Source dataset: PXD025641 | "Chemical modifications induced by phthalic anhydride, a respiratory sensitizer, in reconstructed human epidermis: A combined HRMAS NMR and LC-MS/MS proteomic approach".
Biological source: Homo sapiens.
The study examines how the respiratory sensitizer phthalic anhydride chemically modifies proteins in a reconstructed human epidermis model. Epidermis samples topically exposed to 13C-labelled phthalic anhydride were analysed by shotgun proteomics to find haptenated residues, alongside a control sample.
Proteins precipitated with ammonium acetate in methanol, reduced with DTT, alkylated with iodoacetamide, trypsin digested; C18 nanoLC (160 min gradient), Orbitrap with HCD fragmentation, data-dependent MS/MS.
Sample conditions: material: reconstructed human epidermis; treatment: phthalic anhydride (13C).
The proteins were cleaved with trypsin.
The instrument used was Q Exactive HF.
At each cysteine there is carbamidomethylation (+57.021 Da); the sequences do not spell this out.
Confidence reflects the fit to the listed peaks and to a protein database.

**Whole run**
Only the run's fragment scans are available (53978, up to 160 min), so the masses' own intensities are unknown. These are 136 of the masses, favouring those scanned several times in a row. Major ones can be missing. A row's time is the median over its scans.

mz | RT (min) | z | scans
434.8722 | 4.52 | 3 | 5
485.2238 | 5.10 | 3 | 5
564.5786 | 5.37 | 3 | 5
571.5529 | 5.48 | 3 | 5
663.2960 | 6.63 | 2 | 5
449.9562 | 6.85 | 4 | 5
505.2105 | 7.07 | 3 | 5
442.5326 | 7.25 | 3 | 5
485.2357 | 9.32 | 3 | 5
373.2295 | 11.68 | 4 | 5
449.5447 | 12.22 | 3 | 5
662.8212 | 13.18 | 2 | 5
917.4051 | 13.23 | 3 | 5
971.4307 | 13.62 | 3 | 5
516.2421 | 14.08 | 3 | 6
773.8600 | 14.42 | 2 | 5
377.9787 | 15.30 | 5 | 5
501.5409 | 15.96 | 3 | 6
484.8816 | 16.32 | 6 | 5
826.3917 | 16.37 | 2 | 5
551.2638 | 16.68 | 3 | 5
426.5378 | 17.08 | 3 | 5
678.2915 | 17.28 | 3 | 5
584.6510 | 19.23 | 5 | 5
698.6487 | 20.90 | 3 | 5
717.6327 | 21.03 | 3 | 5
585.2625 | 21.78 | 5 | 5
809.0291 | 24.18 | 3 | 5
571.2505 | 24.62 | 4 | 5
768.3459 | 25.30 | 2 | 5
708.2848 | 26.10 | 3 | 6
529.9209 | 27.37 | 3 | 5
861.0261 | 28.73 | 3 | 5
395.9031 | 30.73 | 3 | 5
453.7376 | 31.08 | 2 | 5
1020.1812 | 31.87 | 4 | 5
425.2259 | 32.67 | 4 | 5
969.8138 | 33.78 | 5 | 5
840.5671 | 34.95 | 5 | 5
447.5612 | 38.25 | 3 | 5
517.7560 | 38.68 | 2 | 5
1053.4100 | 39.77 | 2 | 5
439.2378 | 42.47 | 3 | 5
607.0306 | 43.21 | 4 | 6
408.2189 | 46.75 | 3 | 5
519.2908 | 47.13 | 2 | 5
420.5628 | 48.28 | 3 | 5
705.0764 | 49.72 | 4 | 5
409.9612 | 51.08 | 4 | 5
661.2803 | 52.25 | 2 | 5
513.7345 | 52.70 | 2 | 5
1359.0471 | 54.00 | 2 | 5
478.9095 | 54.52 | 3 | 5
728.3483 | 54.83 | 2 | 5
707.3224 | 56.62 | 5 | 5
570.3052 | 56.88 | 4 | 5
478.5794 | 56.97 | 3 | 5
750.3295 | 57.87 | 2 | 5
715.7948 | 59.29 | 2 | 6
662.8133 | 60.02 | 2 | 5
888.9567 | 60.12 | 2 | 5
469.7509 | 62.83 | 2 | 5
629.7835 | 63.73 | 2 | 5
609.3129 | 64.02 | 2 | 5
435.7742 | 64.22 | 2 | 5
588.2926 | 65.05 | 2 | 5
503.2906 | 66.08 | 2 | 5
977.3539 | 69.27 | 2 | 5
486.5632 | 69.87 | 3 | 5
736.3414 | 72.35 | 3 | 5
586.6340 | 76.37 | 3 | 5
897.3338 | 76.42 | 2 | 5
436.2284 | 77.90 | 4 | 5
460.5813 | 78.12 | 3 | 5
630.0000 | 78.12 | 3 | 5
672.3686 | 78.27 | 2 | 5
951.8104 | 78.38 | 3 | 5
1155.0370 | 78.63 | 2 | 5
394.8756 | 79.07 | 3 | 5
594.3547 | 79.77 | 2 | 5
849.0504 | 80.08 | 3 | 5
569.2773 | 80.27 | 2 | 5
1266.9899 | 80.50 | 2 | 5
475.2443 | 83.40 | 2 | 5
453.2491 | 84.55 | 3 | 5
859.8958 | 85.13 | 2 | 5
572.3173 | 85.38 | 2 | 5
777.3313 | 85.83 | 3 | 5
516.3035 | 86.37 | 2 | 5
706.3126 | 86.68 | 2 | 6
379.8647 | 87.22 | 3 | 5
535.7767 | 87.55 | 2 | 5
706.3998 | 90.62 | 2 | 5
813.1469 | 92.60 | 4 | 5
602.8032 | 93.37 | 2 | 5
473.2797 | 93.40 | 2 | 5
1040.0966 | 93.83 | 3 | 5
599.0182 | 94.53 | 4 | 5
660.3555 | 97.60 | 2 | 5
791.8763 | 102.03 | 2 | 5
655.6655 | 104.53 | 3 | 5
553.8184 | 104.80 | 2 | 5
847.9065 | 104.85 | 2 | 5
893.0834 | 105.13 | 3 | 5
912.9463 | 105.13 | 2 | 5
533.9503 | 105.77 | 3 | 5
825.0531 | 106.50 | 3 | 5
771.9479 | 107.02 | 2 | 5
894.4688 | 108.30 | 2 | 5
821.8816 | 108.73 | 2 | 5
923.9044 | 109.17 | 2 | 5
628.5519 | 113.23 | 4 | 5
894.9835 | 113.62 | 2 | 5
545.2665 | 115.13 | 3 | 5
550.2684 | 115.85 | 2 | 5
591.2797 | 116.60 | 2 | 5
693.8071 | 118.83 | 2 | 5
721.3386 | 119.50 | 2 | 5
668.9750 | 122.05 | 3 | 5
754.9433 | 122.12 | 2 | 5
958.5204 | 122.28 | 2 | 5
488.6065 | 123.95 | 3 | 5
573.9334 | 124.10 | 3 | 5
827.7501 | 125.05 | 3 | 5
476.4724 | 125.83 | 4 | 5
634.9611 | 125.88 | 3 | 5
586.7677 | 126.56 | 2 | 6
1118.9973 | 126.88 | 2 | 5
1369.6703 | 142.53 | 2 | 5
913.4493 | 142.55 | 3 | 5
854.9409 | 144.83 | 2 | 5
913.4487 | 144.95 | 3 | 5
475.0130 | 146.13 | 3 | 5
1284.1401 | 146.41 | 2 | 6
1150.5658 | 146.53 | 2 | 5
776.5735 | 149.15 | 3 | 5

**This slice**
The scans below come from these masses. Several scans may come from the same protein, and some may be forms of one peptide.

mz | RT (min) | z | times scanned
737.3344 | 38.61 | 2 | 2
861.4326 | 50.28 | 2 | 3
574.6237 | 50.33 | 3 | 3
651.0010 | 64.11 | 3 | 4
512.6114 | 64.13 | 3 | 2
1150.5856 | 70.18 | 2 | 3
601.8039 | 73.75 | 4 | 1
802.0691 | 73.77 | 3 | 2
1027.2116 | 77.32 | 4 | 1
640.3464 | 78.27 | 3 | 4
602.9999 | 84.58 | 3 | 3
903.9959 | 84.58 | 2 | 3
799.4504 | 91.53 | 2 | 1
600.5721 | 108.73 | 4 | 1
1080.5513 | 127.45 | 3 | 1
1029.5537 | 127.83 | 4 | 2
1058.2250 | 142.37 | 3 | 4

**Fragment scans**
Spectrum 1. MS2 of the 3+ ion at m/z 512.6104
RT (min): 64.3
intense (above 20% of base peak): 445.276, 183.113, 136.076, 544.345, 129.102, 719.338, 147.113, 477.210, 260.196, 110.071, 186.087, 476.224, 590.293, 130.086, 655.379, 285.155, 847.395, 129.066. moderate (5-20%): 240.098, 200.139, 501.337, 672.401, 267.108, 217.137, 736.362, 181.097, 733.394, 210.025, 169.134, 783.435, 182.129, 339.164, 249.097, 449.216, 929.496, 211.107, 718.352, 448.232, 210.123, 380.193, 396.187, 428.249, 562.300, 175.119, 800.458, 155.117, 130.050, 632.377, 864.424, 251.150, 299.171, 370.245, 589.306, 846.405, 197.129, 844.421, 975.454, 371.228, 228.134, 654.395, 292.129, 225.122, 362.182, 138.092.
ID: QVEHLEQQVGQLK - 0.99
Protein: Involucrin (IVL, P07476)
Matched peaks:
147.11,y1
260.20,y2
445.28,y4
544.35,y5
672.40,y6
800.46,y7
929.50,y8
228.13,b2
736.36,b6
864.42,b7
129.10,y1-H2O
130.09,y1-NH3
370.25,y3-H2O
371.23,y3-NH3
428.25,y4-NH3
655.38,y6-NH3
783.44,y7-NH3
210.12,b2-H2O
211.11,b2-NH3
339.16,b3-H2O
476.22,b4-H2O
477.21,b4-NH3
589.31,b5-H2O
590.29,b5-NH3
718.35,b6-H2O
719.34,b6-NH3
846.41,b7-H2O
847.40,b7-NH3
975.45,b8-NH3
200.14,a2
186.09,GQ internal
249.10,EH-H2O internal
251.15,HL internal
267.11,EH internal
285.16,QVG internal
299.17,GQL internal
362.18,EHL-H2O internal
380.19,EHL internal
110.07,imm. H

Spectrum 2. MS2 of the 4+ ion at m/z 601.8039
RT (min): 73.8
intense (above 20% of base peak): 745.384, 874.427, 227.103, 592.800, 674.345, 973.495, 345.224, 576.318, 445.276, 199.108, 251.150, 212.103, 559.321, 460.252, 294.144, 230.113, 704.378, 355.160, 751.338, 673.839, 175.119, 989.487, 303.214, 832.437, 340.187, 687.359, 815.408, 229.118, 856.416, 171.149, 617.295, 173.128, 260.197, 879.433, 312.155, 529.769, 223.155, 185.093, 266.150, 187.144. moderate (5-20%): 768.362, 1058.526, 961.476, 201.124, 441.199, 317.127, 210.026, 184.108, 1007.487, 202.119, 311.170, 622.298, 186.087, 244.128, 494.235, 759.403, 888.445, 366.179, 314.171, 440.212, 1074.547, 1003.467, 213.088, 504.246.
ID: HLDQQEKQPELPEQQMGQLK - 0.99
Protein: Involucrin (IVL, P07476)
Matched peaks:
260.20,y2
445.28,y4
576.32,y5
704.38,y6
832.44,y7
961.48,y8
1058.53,y9
529.77,y9++
251.15,b2
366.18,b3
494.24,b4
622.30,b5
751.34,b6
879.43,b7
1007.49,b8
504.25,b8++
617.30,b10++
673.84,b11++
815.41,y7-NH3
989.49,b8-H2O
223.16,a2
317.13,QMG internal
340.19,PEL internal
355.16,QPE internal

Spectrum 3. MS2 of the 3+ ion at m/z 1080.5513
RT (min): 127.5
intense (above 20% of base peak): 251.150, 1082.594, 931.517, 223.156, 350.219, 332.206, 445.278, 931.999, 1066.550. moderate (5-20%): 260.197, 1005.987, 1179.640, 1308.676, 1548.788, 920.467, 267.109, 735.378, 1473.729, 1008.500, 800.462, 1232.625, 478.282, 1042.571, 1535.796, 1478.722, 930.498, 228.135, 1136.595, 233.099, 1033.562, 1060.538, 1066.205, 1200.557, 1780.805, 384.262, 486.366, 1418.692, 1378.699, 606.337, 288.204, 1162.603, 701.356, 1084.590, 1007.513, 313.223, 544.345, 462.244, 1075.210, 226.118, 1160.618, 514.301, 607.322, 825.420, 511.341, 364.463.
ID: HLVQQEGQLEQQERQ[Deamidated]VEHLEQQVGQLK - 0.30; else HLVQQEGQLEQQERQVEHLEQQVGQLK picked at isotope +1 - 0.25; else HLVQQEGQLEQQ[Deamidated]ERQVEHLEQQVGQLK - 0.15; else HLVQQEGQLEQ[Deamidated]QERQVEHLEQQVGQLK - 0.15
Protein: Involucrin (IVL, P07476)
Matched peaks for the first candidate:
260.20,y2
445.28,y4
544.35,y5
800.46,y7
1042.57,y9
1179.64,y10
1308.68,y11
1160.62,y19++
251.15,b2
350.22,b3
478.28,b4
606.34,b5
735.38,b6
920.47,b8
1033.56,b9
1162.60,b10
1418.69,b12
332.21,b3-H2O
223.16,a2
228.14,VQ internal
267.11,EH internal

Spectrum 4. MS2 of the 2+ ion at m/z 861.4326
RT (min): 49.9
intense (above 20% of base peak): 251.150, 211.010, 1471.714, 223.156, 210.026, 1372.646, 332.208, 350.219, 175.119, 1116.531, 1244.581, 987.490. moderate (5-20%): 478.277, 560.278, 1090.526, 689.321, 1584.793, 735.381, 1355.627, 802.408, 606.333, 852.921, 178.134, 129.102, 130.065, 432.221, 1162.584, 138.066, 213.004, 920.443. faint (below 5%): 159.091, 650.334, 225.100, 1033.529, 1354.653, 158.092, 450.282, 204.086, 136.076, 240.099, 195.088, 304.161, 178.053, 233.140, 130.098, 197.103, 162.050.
ID: HLVQQEGQLEQQER - 0.99
Protein: Involucrin (IVL, P07476)
Matched peaks:
175.12,y1
304.16,y2
432.22,y3
560.28,y4
689.32,y5
802.41,y6
987.49,y8
1116.53,y9
1244.58,y10
1372.65,y11
1471.71,y12
1584.79,y13
251.15,b2
350.22,b3
478.28,b4
606.33,b5
735.38,b6
1162.58,b10
158.09,y1-NH3
1355.63,y11-NH3
233.14,b2-H2O
332.21,b3-H2O
223.16,a2
450.28,a4
852.92,parent-NH3++

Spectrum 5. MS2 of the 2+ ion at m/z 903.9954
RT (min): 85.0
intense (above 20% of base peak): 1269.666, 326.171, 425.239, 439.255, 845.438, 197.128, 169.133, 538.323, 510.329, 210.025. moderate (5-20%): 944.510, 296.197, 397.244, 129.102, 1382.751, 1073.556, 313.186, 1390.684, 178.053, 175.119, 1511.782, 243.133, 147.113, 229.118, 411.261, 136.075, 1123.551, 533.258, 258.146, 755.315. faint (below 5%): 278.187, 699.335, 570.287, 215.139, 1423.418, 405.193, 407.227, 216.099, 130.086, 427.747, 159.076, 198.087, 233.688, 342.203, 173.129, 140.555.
ID: VPVELPVEVPSKQEEK - 0.99
Protein: Involucrin (IVL, P07476)
Matched peaks:
147.11,y1
405.19,y3
533.26,y4
845.44,y7
944.51,y8
1073.56,y9
1269.67,y11
1382.75,y12
1511.78,y13
197.13,b2
296.20,b3
425.24,b4
538.32,b5
129.10,y1-H2O
130.09,y1-NH3
258.15,y2-H2O
278.19,b3-H2O
407.23,b4-H2O
169.13,a2
397.24,a4
510.33,a5
215.14,EL-CO internal
229.12,VE internal
243.13,EL internal
313.19,PSK internal
326.17,PVE internal
342.20,VEL internal
439.26,PVEL internal
570.29,PSKQE internal

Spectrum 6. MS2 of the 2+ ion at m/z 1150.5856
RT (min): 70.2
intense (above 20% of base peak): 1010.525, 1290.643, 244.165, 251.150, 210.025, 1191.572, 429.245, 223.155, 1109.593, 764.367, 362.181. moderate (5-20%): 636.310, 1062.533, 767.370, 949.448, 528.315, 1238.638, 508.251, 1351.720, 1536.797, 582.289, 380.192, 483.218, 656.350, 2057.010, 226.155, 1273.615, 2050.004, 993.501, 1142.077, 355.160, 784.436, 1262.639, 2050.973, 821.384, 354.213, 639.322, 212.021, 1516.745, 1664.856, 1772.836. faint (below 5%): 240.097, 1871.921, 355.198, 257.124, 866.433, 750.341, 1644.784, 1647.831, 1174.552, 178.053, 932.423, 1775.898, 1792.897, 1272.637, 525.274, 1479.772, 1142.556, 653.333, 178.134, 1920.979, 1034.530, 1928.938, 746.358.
ID: HLEQQQGQLEVPEQQVGQPK - 0.99
Protein: Involucrin (IVL, P07476)
Matched peaks:
244.17,y2
429.25,y4
528.32,y5
784.44,y7
1010.53,y9
1109.59,y10
1238.64,y11
1351.72,y12
1479.77,y13
1536.80,y14
1664.86,y15
1920.98,y17
2050.00,y18
251.15,b2
380.19,b3
508.25,b4
636.31,b5
764.37,b6
821.38,b7
949.45,b8
1062.53,b9
1191.57,b10
1290.64,b11
1516.75,b13
1644.78,b14
1871.92,b16
1928.94,b17
2057.01,b18
226.16,y2-H2O
354.21,y3-H2O
355.20,y3-NH3
993.50,y9-NH3
1647.83,y15-NH3
1775.90,y16-NH3
362.18,b3-H2O
746.36,b6-H2O
932.42,b8-NH3
1174.55,b10-NH3
1272.64,b11-H2O
1273.62,b11-NH3
223.16,a2
1034.53,a9
1262.64,a11
1142.08,parent-NH3++
257.12,QQ internal
355.16,PEQ internal
483.22,PEQQ internal
582.29,PEQQV internal

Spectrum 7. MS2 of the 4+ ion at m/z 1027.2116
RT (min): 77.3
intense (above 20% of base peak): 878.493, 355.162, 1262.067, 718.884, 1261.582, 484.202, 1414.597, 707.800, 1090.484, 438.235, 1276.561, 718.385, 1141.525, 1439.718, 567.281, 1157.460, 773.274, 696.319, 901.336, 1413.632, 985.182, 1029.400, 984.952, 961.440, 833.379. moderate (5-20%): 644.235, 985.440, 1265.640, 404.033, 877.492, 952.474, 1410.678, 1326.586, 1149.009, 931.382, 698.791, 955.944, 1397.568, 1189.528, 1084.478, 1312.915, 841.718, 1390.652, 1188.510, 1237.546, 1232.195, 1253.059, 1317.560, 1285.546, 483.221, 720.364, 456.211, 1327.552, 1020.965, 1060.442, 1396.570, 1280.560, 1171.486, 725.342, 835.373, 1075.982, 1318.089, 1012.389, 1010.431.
ID: GLPEQECEQQQKEPQEQELQQQHWEQHEEYQK - 0.90
Protein: Involucrin (IVL, P07476)
Matched peaks:
438.24,y3
567.28,y4
696.32,y5
833.38,y6
961.44,y7
1090.48,y8
1276.56,y9
1413.63,y10
835.37,y12++
955.94,y14++
1084.48,y16++
1149.01,y17++
1261.58,y19++
1327.55,b11
1396.57,y10-NH3
698.79,y10-NH3++
1075.98,y16-NH3++
1253.06,y19-NH3++
1317.56,y20-NH3++
355.16,PEQ internal
483.22,PQEQ internal
484.20,PEQE internal
644.24,PEQEC internal
725.34,PQEQEL internal
773.27,PEQECE internal
1397.57,y10-NH3 iso1

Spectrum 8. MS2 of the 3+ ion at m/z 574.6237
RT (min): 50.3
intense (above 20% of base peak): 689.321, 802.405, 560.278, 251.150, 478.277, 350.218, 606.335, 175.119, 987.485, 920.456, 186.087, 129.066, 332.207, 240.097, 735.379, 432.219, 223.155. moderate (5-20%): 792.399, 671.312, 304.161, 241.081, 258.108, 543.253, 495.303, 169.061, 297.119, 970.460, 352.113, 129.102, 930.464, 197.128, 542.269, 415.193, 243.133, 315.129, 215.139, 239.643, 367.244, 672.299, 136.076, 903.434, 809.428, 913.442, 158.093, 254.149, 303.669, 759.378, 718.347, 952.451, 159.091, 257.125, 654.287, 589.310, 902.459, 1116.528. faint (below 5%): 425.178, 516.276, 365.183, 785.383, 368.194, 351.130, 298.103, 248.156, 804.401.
The same neutral mass as scan 4, in a different charge state and at about the same time. The peaks in common include that scan's y1, y2, y3, y4, y5, y6, y8 and y9.
ID: HLVQQEGQLEQQER - 0.99
Protein: Involucrin (IVL, P07476)
Matched peaks:
175.12,y1
304.16,y2
432.22,y3
560.28,y4
689.32,y5
802.41,y6
930.46,y7
987.49,y8
1116.53,y9
251.15,b2
350.22,b3
478.28,b4
239.64,b4++
606.34,b5
303.67,b5++
735.38,b6
368.19,b6++
792.40,b7
920.46,b8
158.09,y1-NH3
415.19,y3-NH3
542.27,y4-H2O
543.25,y4-NH3
671.31,y5-H2O
672.30,y5-NH3
785.38,y6-NH3
913.44,y7-NH3
970.46,y8-NH3
332.21,b3-H2O
589.31,b5-NH3
718.35,b6-NH3
903.43,b8-NH3
223.16,a2
186.09,GQ internal
215.14,LE-CO internal
240.10,QE-H2O internal
243.13,LE internal
257.13,QQ internal
258.11,QE internal
297.12,QEG-H2O internal
315.13,QEG internal

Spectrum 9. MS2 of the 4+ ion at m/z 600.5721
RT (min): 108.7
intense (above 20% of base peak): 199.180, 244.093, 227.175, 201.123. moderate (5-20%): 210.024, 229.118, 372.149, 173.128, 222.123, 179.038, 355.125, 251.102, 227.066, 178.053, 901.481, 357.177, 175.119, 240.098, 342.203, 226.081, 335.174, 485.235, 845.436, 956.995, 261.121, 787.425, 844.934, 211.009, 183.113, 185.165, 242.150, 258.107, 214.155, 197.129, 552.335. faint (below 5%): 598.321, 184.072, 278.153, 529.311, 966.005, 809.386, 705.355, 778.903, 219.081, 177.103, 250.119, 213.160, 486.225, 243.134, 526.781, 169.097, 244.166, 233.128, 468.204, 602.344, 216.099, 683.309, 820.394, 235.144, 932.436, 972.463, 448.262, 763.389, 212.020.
ID: LLDQQLDQELVKRDEQLGMK - 0.99
Protein: Involucrin (IVL, P07476)
Matched peaks:
278.15,y2
335.17,y3
448.26,y4
705.36,y6
820.39,y7
787.43,y13++
844.93,y14++
901.48,y15++
227.18,b2
342.20,b3
598.32,b5
778.90,y13-NH3++
957.00,y16-NH3++
199.18,a2
357.18,LDQ internal
372.15,DQQ internal
485.24,LDQQ internal
845.44,y14++ iso1

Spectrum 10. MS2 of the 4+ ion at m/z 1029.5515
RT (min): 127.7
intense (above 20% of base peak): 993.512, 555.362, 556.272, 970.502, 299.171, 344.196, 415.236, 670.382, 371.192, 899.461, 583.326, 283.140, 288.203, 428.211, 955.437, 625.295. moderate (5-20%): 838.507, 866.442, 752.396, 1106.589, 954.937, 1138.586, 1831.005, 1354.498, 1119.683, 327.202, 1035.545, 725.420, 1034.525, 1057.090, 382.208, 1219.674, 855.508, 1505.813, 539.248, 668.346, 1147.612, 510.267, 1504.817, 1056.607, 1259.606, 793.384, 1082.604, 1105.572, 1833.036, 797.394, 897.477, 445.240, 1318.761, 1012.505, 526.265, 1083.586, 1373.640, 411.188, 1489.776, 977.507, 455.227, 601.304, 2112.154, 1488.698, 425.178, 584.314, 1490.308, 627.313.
ID: GQLEQPVFAPAPGQVQDIQPALPTKGEVLLPVEHQQQK - 0.90
Protein: Involucrin (IVL, P07476)
Matched peaks:
668.35,y5
797.39,y6
993.51,y8
1106.59,y9
1219.67,y10
1318.76,y11
1504.82,y13
1831.01,y16
2112.15,y19
1056.61,y19++
299.17,b3
428.21,b4
556.27,b5
752.40,b7
899.46,b8
970.50,b9
1138.59,b11
411.19,b4-NH3
539.25,b5-NH3
283.14,PGQ internal
327.20,PTK internal
344.20,PVF internal
371.19,QLE internal
382.21,PGQV internal
415.24,PVFA internal
510.27,PGQVQ internal
583.33,PVFAPA internal
625.30,PGQVQD internal
1505.81,y13 iso1

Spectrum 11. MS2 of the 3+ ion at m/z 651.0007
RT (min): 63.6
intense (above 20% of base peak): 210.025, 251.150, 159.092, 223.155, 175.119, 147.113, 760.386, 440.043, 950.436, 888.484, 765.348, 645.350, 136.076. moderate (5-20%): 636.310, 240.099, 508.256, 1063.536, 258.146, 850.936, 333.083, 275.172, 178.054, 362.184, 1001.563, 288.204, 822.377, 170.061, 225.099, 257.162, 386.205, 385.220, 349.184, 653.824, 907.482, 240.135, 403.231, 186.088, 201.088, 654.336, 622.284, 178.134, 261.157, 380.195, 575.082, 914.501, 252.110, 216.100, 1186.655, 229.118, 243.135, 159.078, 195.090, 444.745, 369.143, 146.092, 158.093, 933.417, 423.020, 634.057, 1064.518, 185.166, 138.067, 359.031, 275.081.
ID: HLEQQEGQLKDLEQQK - 0.99
Protein: Involucrin (IVL, P07476)
Matched peaks:
147.11,y1
275.17,y2
403.23,y3
645.35,y5
760.39,y6
888.48,y7
444.75,y7++
1001.56,y8
1186.66,y10
850.94,y14++
907.48,y15++
251.15,b2
380.20,b3
508.26,b4
636.31,b5
765.35,b6
822.38,b7
950.44,b8
1063.54,b9
653.82,b11++
257.16,y2-H2O
258.15,y2-NH3
385.22,y3-H2O
386.21,y3-NH3
362.18,b3-H2O
933.42,b8-NH3
223.16,a2
158.09,GQ-CO internal
186.09,GQ internal
229.12,DL internal
243.14,LE internal

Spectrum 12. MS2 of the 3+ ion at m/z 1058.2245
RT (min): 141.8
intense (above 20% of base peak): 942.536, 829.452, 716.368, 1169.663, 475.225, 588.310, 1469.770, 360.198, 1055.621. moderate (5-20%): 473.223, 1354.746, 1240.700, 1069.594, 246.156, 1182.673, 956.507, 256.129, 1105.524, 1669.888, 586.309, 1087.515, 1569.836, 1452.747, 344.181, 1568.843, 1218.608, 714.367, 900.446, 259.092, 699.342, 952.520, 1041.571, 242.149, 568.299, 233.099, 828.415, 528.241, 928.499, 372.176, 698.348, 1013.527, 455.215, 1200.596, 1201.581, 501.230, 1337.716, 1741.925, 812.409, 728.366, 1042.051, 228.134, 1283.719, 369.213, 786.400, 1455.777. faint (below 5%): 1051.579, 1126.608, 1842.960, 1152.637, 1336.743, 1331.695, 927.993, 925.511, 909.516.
ID: unidentified

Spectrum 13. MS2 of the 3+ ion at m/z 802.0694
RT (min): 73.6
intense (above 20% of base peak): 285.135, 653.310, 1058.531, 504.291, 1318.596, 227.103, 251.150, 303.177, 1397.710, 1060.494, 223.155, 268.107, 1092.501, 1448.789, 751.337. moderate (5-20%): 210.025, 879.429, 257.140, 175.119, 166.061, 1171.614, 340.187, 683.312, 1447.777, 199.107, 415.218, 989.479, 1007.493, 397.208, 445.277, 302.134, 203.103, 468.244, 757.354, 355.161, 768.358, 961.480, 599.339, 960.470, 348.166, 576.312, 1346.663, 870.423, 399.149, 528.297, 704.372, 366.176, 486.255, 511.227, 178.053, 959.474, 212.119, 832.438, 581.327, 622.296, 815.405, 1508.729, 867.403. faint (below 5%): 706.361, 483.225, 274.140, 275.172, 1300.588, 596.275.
The same neutral mass as scan 2, in a different charge state and at about the same time. The peaks in common include scan 2's b7, b8, y4, y5, y6, y7, y8 and y9.
ID: HLDQQEKQPELPEQQMGQLK - 0.99
Protein: Involucrin (IVL, P07476)
Matched peaks:
445.28,y4
576.31,y5
704.37,y6
832.44,y7
961.48,y8
1058.53,y9
1171.61,y10
1397.71,y12
251.15,b2
366.18,b3
622.30,b5
751.34,b6
879.43,b7
1007.49,b8
1346.66,b11
815.41,y7-NH3
1508.73,y13-NH3
348.17,b3-H2O
989.48,b8-H2O
223.16,a2
340.19,PEL internal
355.16,QPE internal
468.24,QPEL internal

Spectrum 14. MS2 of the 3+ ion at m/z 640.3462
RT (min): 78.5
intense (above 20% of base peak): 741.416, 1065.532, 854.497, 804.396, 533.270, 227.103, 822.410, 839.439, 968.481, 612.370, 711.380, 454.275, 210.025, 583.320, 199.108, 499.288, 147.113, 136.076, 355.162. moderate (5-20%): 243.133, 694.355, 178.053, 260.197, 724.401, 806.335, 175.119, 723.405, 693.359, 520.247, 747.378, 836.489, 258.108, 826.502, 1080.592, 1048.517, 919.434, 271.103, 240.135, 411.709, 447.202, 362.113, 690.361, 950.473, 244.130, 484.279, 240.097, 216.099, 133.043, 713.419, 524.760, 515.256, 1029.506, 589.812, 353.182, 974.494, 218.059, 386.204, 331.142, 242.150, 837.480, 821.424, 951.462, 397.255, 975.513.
ID: KEQLLELPEQQEGHLK - 0.99
Protein: Involucrin (IVL, P07476)
Matched peaks:
147.11,y1
260.20,y2
397.26,y3
454.28,y4
583.32,y5
711.38,y6
839.44,y7
968.48,y8
1065.53,y9
533.27,y9++
589.81,y10++
386.20,b3
499.29,b4
612.37,b5
741.42,b6
854.50,b7
1080.59,b9
694.36,y6-NH3
821.42,y7-H2O
822.41,y7-NH3
411.71,y7-NH3++
950.47,y8-H2O
524.76,y9-NH3++
240.14,b2-H2O
723.41,b6-H2O
836.49,b7-H2O
713.42,a6
826.50,a7
199.11,PE-CO internal
227.10,PE internal
240.10,EQ-H2O internal
242.15,QL internal
243.13,LE internal
258.11,EQ internal
355.16,PEQ internal
484.28,EQLL internal

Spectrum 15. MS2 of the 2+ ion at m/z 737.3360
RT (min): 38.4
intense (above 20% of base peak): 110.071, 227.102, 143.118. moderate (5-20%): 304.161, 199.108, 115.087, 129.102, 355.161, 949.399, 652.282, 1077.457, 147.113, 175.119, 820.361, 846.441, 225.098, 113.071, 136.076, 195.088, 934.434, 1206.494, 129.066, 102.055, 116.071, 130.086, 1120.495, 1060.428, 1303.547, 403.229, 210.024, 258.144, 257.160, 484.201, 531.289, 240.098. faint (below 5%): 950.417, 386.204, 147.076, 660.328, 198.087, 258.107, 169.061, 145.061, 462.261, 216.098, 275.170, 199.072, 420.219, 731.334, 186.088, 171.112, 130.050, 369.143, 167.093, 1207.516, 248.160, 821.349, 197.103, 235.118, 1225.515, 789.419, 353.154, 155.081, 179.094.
ID: GLPEQECEQQQK - 0.99
Protein: Involucrin (IVL, P07476)
Matched peaks:
147.11,y1
275.17,y2
403.23,y3
531.29,y4
660.33,y5
820.36,y6
949.40,y7
1077.46,y8
1206.49,y9
1303.55,y10
652.28,y10++
171.11,b2
129.10,y1-H2O
130.09,y1-NH3
257.16,y2-H2O
258.14,y2-NH3
386.20,y3-NH3
1060.43,y8-NH3
143.12,a2
355.16,PEQ internal
484.20,PEQE internal
102.06,imm. E

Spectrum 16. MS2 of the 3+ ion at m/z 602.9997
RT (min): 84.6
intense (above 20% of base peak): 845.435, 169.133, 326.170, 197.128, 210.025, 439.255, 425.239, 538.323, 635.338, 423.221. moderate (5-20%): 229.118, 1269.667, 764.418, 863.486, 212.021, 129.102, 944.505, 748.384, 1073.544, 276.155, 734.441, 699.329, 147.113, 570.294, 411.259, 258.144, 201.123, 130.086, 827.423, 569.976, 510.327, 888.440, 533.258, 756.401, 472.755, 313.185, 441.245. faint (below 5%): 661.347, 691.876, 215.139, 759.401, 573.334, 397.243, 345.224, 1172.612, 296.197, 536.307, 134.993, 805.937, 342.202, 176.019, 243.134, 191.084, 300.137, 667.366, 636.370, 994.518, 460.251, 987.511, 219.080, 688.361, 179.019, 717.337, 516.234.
Same neutral mass as scan 5, at another charge and at about the same time. The peaks in common include scan 5's b4, b5, y1, y4, y7, y8, y9 and y11.
ID: VPVELPVEVPSKQEEK - 0.99
Protein: Involucrin (IVL, P07476)
Matched peaks:
147.11,y1
276.16,y2
533.26,y4
661.35,y5
748.38,y6
845.44,y7
423.22,y7++
944.51,y8
472.76,y8++
1073.54,y9
1172.61,y10
1269.67,y11
635.34,y11++
691.88,y12++
756.40,y13++
805.94,y14++
569.98,y15+++
197.13,b2
296.20,b3
425.24,b4
538.32,b5
734.44,b7
863.49,b8
129.10,y1-H2O
130.09,y1-NH3
258.14,y2-H2O
516.23,y4-NH3
827.42,y7-H2O
169.13,a2
397.24,a4
510.33,a5
201.12,VE-CO internal
215.14,EL-CO internal
229.12,VE internal
243.13,EL internal
313.19,PSK internal
326.17,PVE internal
342.20,VEL internal
439.26,PVEL internal
441.25,PSKQ internal
536.31,PVELP internal
699.33,PSKQEE internal

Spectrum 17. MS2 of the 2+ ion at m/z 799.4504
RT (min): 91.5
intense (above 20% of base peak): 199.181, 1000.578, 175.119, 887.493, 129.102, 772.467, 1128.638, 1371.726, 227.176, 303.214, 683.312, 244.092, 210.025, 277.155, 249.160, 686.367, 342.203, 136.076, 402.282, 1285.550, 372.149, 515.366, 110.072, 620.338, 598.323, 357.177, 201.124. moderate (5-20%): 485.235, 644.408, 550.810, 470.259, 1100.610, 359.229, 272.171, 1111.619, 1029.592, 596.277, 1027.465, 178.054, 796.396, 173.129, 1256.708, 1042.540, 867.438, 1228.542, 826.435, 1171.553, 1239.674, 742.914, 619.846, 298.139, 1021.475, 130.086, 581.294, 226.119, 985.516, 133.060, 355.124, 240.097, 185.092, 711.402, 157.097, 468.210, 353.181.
Compared with scan 9, the neutral mass is about 801.37 Da lighter. Shared peaks include that scan's b2, b3 and b5.
ID: LLDQQLDQELVKR - 0.99
Protein: Involucrin (IVL, P07476)
Matched peaks:
175.12,y1
303.21,y2
402.28,y3
515.37,y4
644.41,y5
772.47,y6
887.49,y7
1000.58,y8
1128.64,y9
1256.71,y10
1371.73,y11
686.37,y11++
742.91,y12++
227.18,b2
342.20,b3
470.26,b4
598.32,b5
711.40,b6
826.44,b7
1111.62,y9-NH3
1239.67,y10-NH3
619.85,y10-H2O++
620.34,y10-NH3++
581.29,b5-NH3
199.18,a2
244.09,DQ internal
357.18,LDQ internal
372.15,DQQ internal
485.24,LDQQ internal
Further peaks fit a co-eluting peptide: ISIGGGSCAISGGYGSR [z=2] - b2 201.12, y6 596.28, y7 683.31, y8 796.40, y9 867.44, y10 1027.47, y13 1228.54

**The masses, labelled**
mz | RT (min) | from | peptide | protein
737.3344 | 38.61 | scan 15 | GLPEQECEQQQK | IVL
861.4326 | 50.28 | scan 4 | HLVQQEGQLEQQER | IVL
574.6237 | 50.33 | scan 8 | HLVQQEGQLEQQER | IVL
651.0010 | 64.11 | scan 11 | HLEQQEGQLKDLEQQK | IVL
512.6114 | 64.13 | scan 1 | QVEHLEQQVGQLK | IVL
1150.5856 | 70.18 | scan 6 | HLEQQQGQLEVPEQQVGQPK | IVL
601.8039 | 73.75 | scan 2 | HLDQQEKQPELPEQQMGQLK | IVL
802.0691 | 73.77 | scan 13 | HLDQQEKQPELPEQQMGQLK | IVL
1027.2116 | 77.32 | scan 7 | GLPEQECEQQQKEPQEQELQQQHWEQHEEYQK | IVL
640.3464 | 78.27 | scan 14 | KEQLLELPEQQEGHLK | IVL
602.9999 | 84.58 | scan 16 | VPVELPVEVPSKQEEK | IVL
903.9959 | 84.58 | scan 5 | VPVELPVEVPSKQEEK | IVL
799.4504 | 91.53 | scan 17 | LLDQQLDQELVKR | IVL
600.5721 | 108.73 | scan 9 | LLDQQLDQELVKRDEQLGMK | IVL
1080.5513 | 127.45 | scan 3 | HLVQQEGQLEQQERQ[Deamidated]VEHLEQQVGQLK (uncertain) | IVL
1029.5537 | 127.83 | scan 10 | GQLEQPVFAPAPGQVQDIQPALPTKGEVLLPVEHQQQK | IVL
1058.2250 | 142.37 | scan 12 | not assigned | -

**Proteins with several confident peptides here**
- Scans 1, 2, 3, 4, 5, 6, 7, 8, 9, 10, 11, 13, 14, 15, 16 and 17: 13 peptides of Involucrin (IVL, P07476). These scans cover residues 47-62, 69-100, 129-164, 295-314, 405-431, 442-461 and 522-575 of its 585 residues.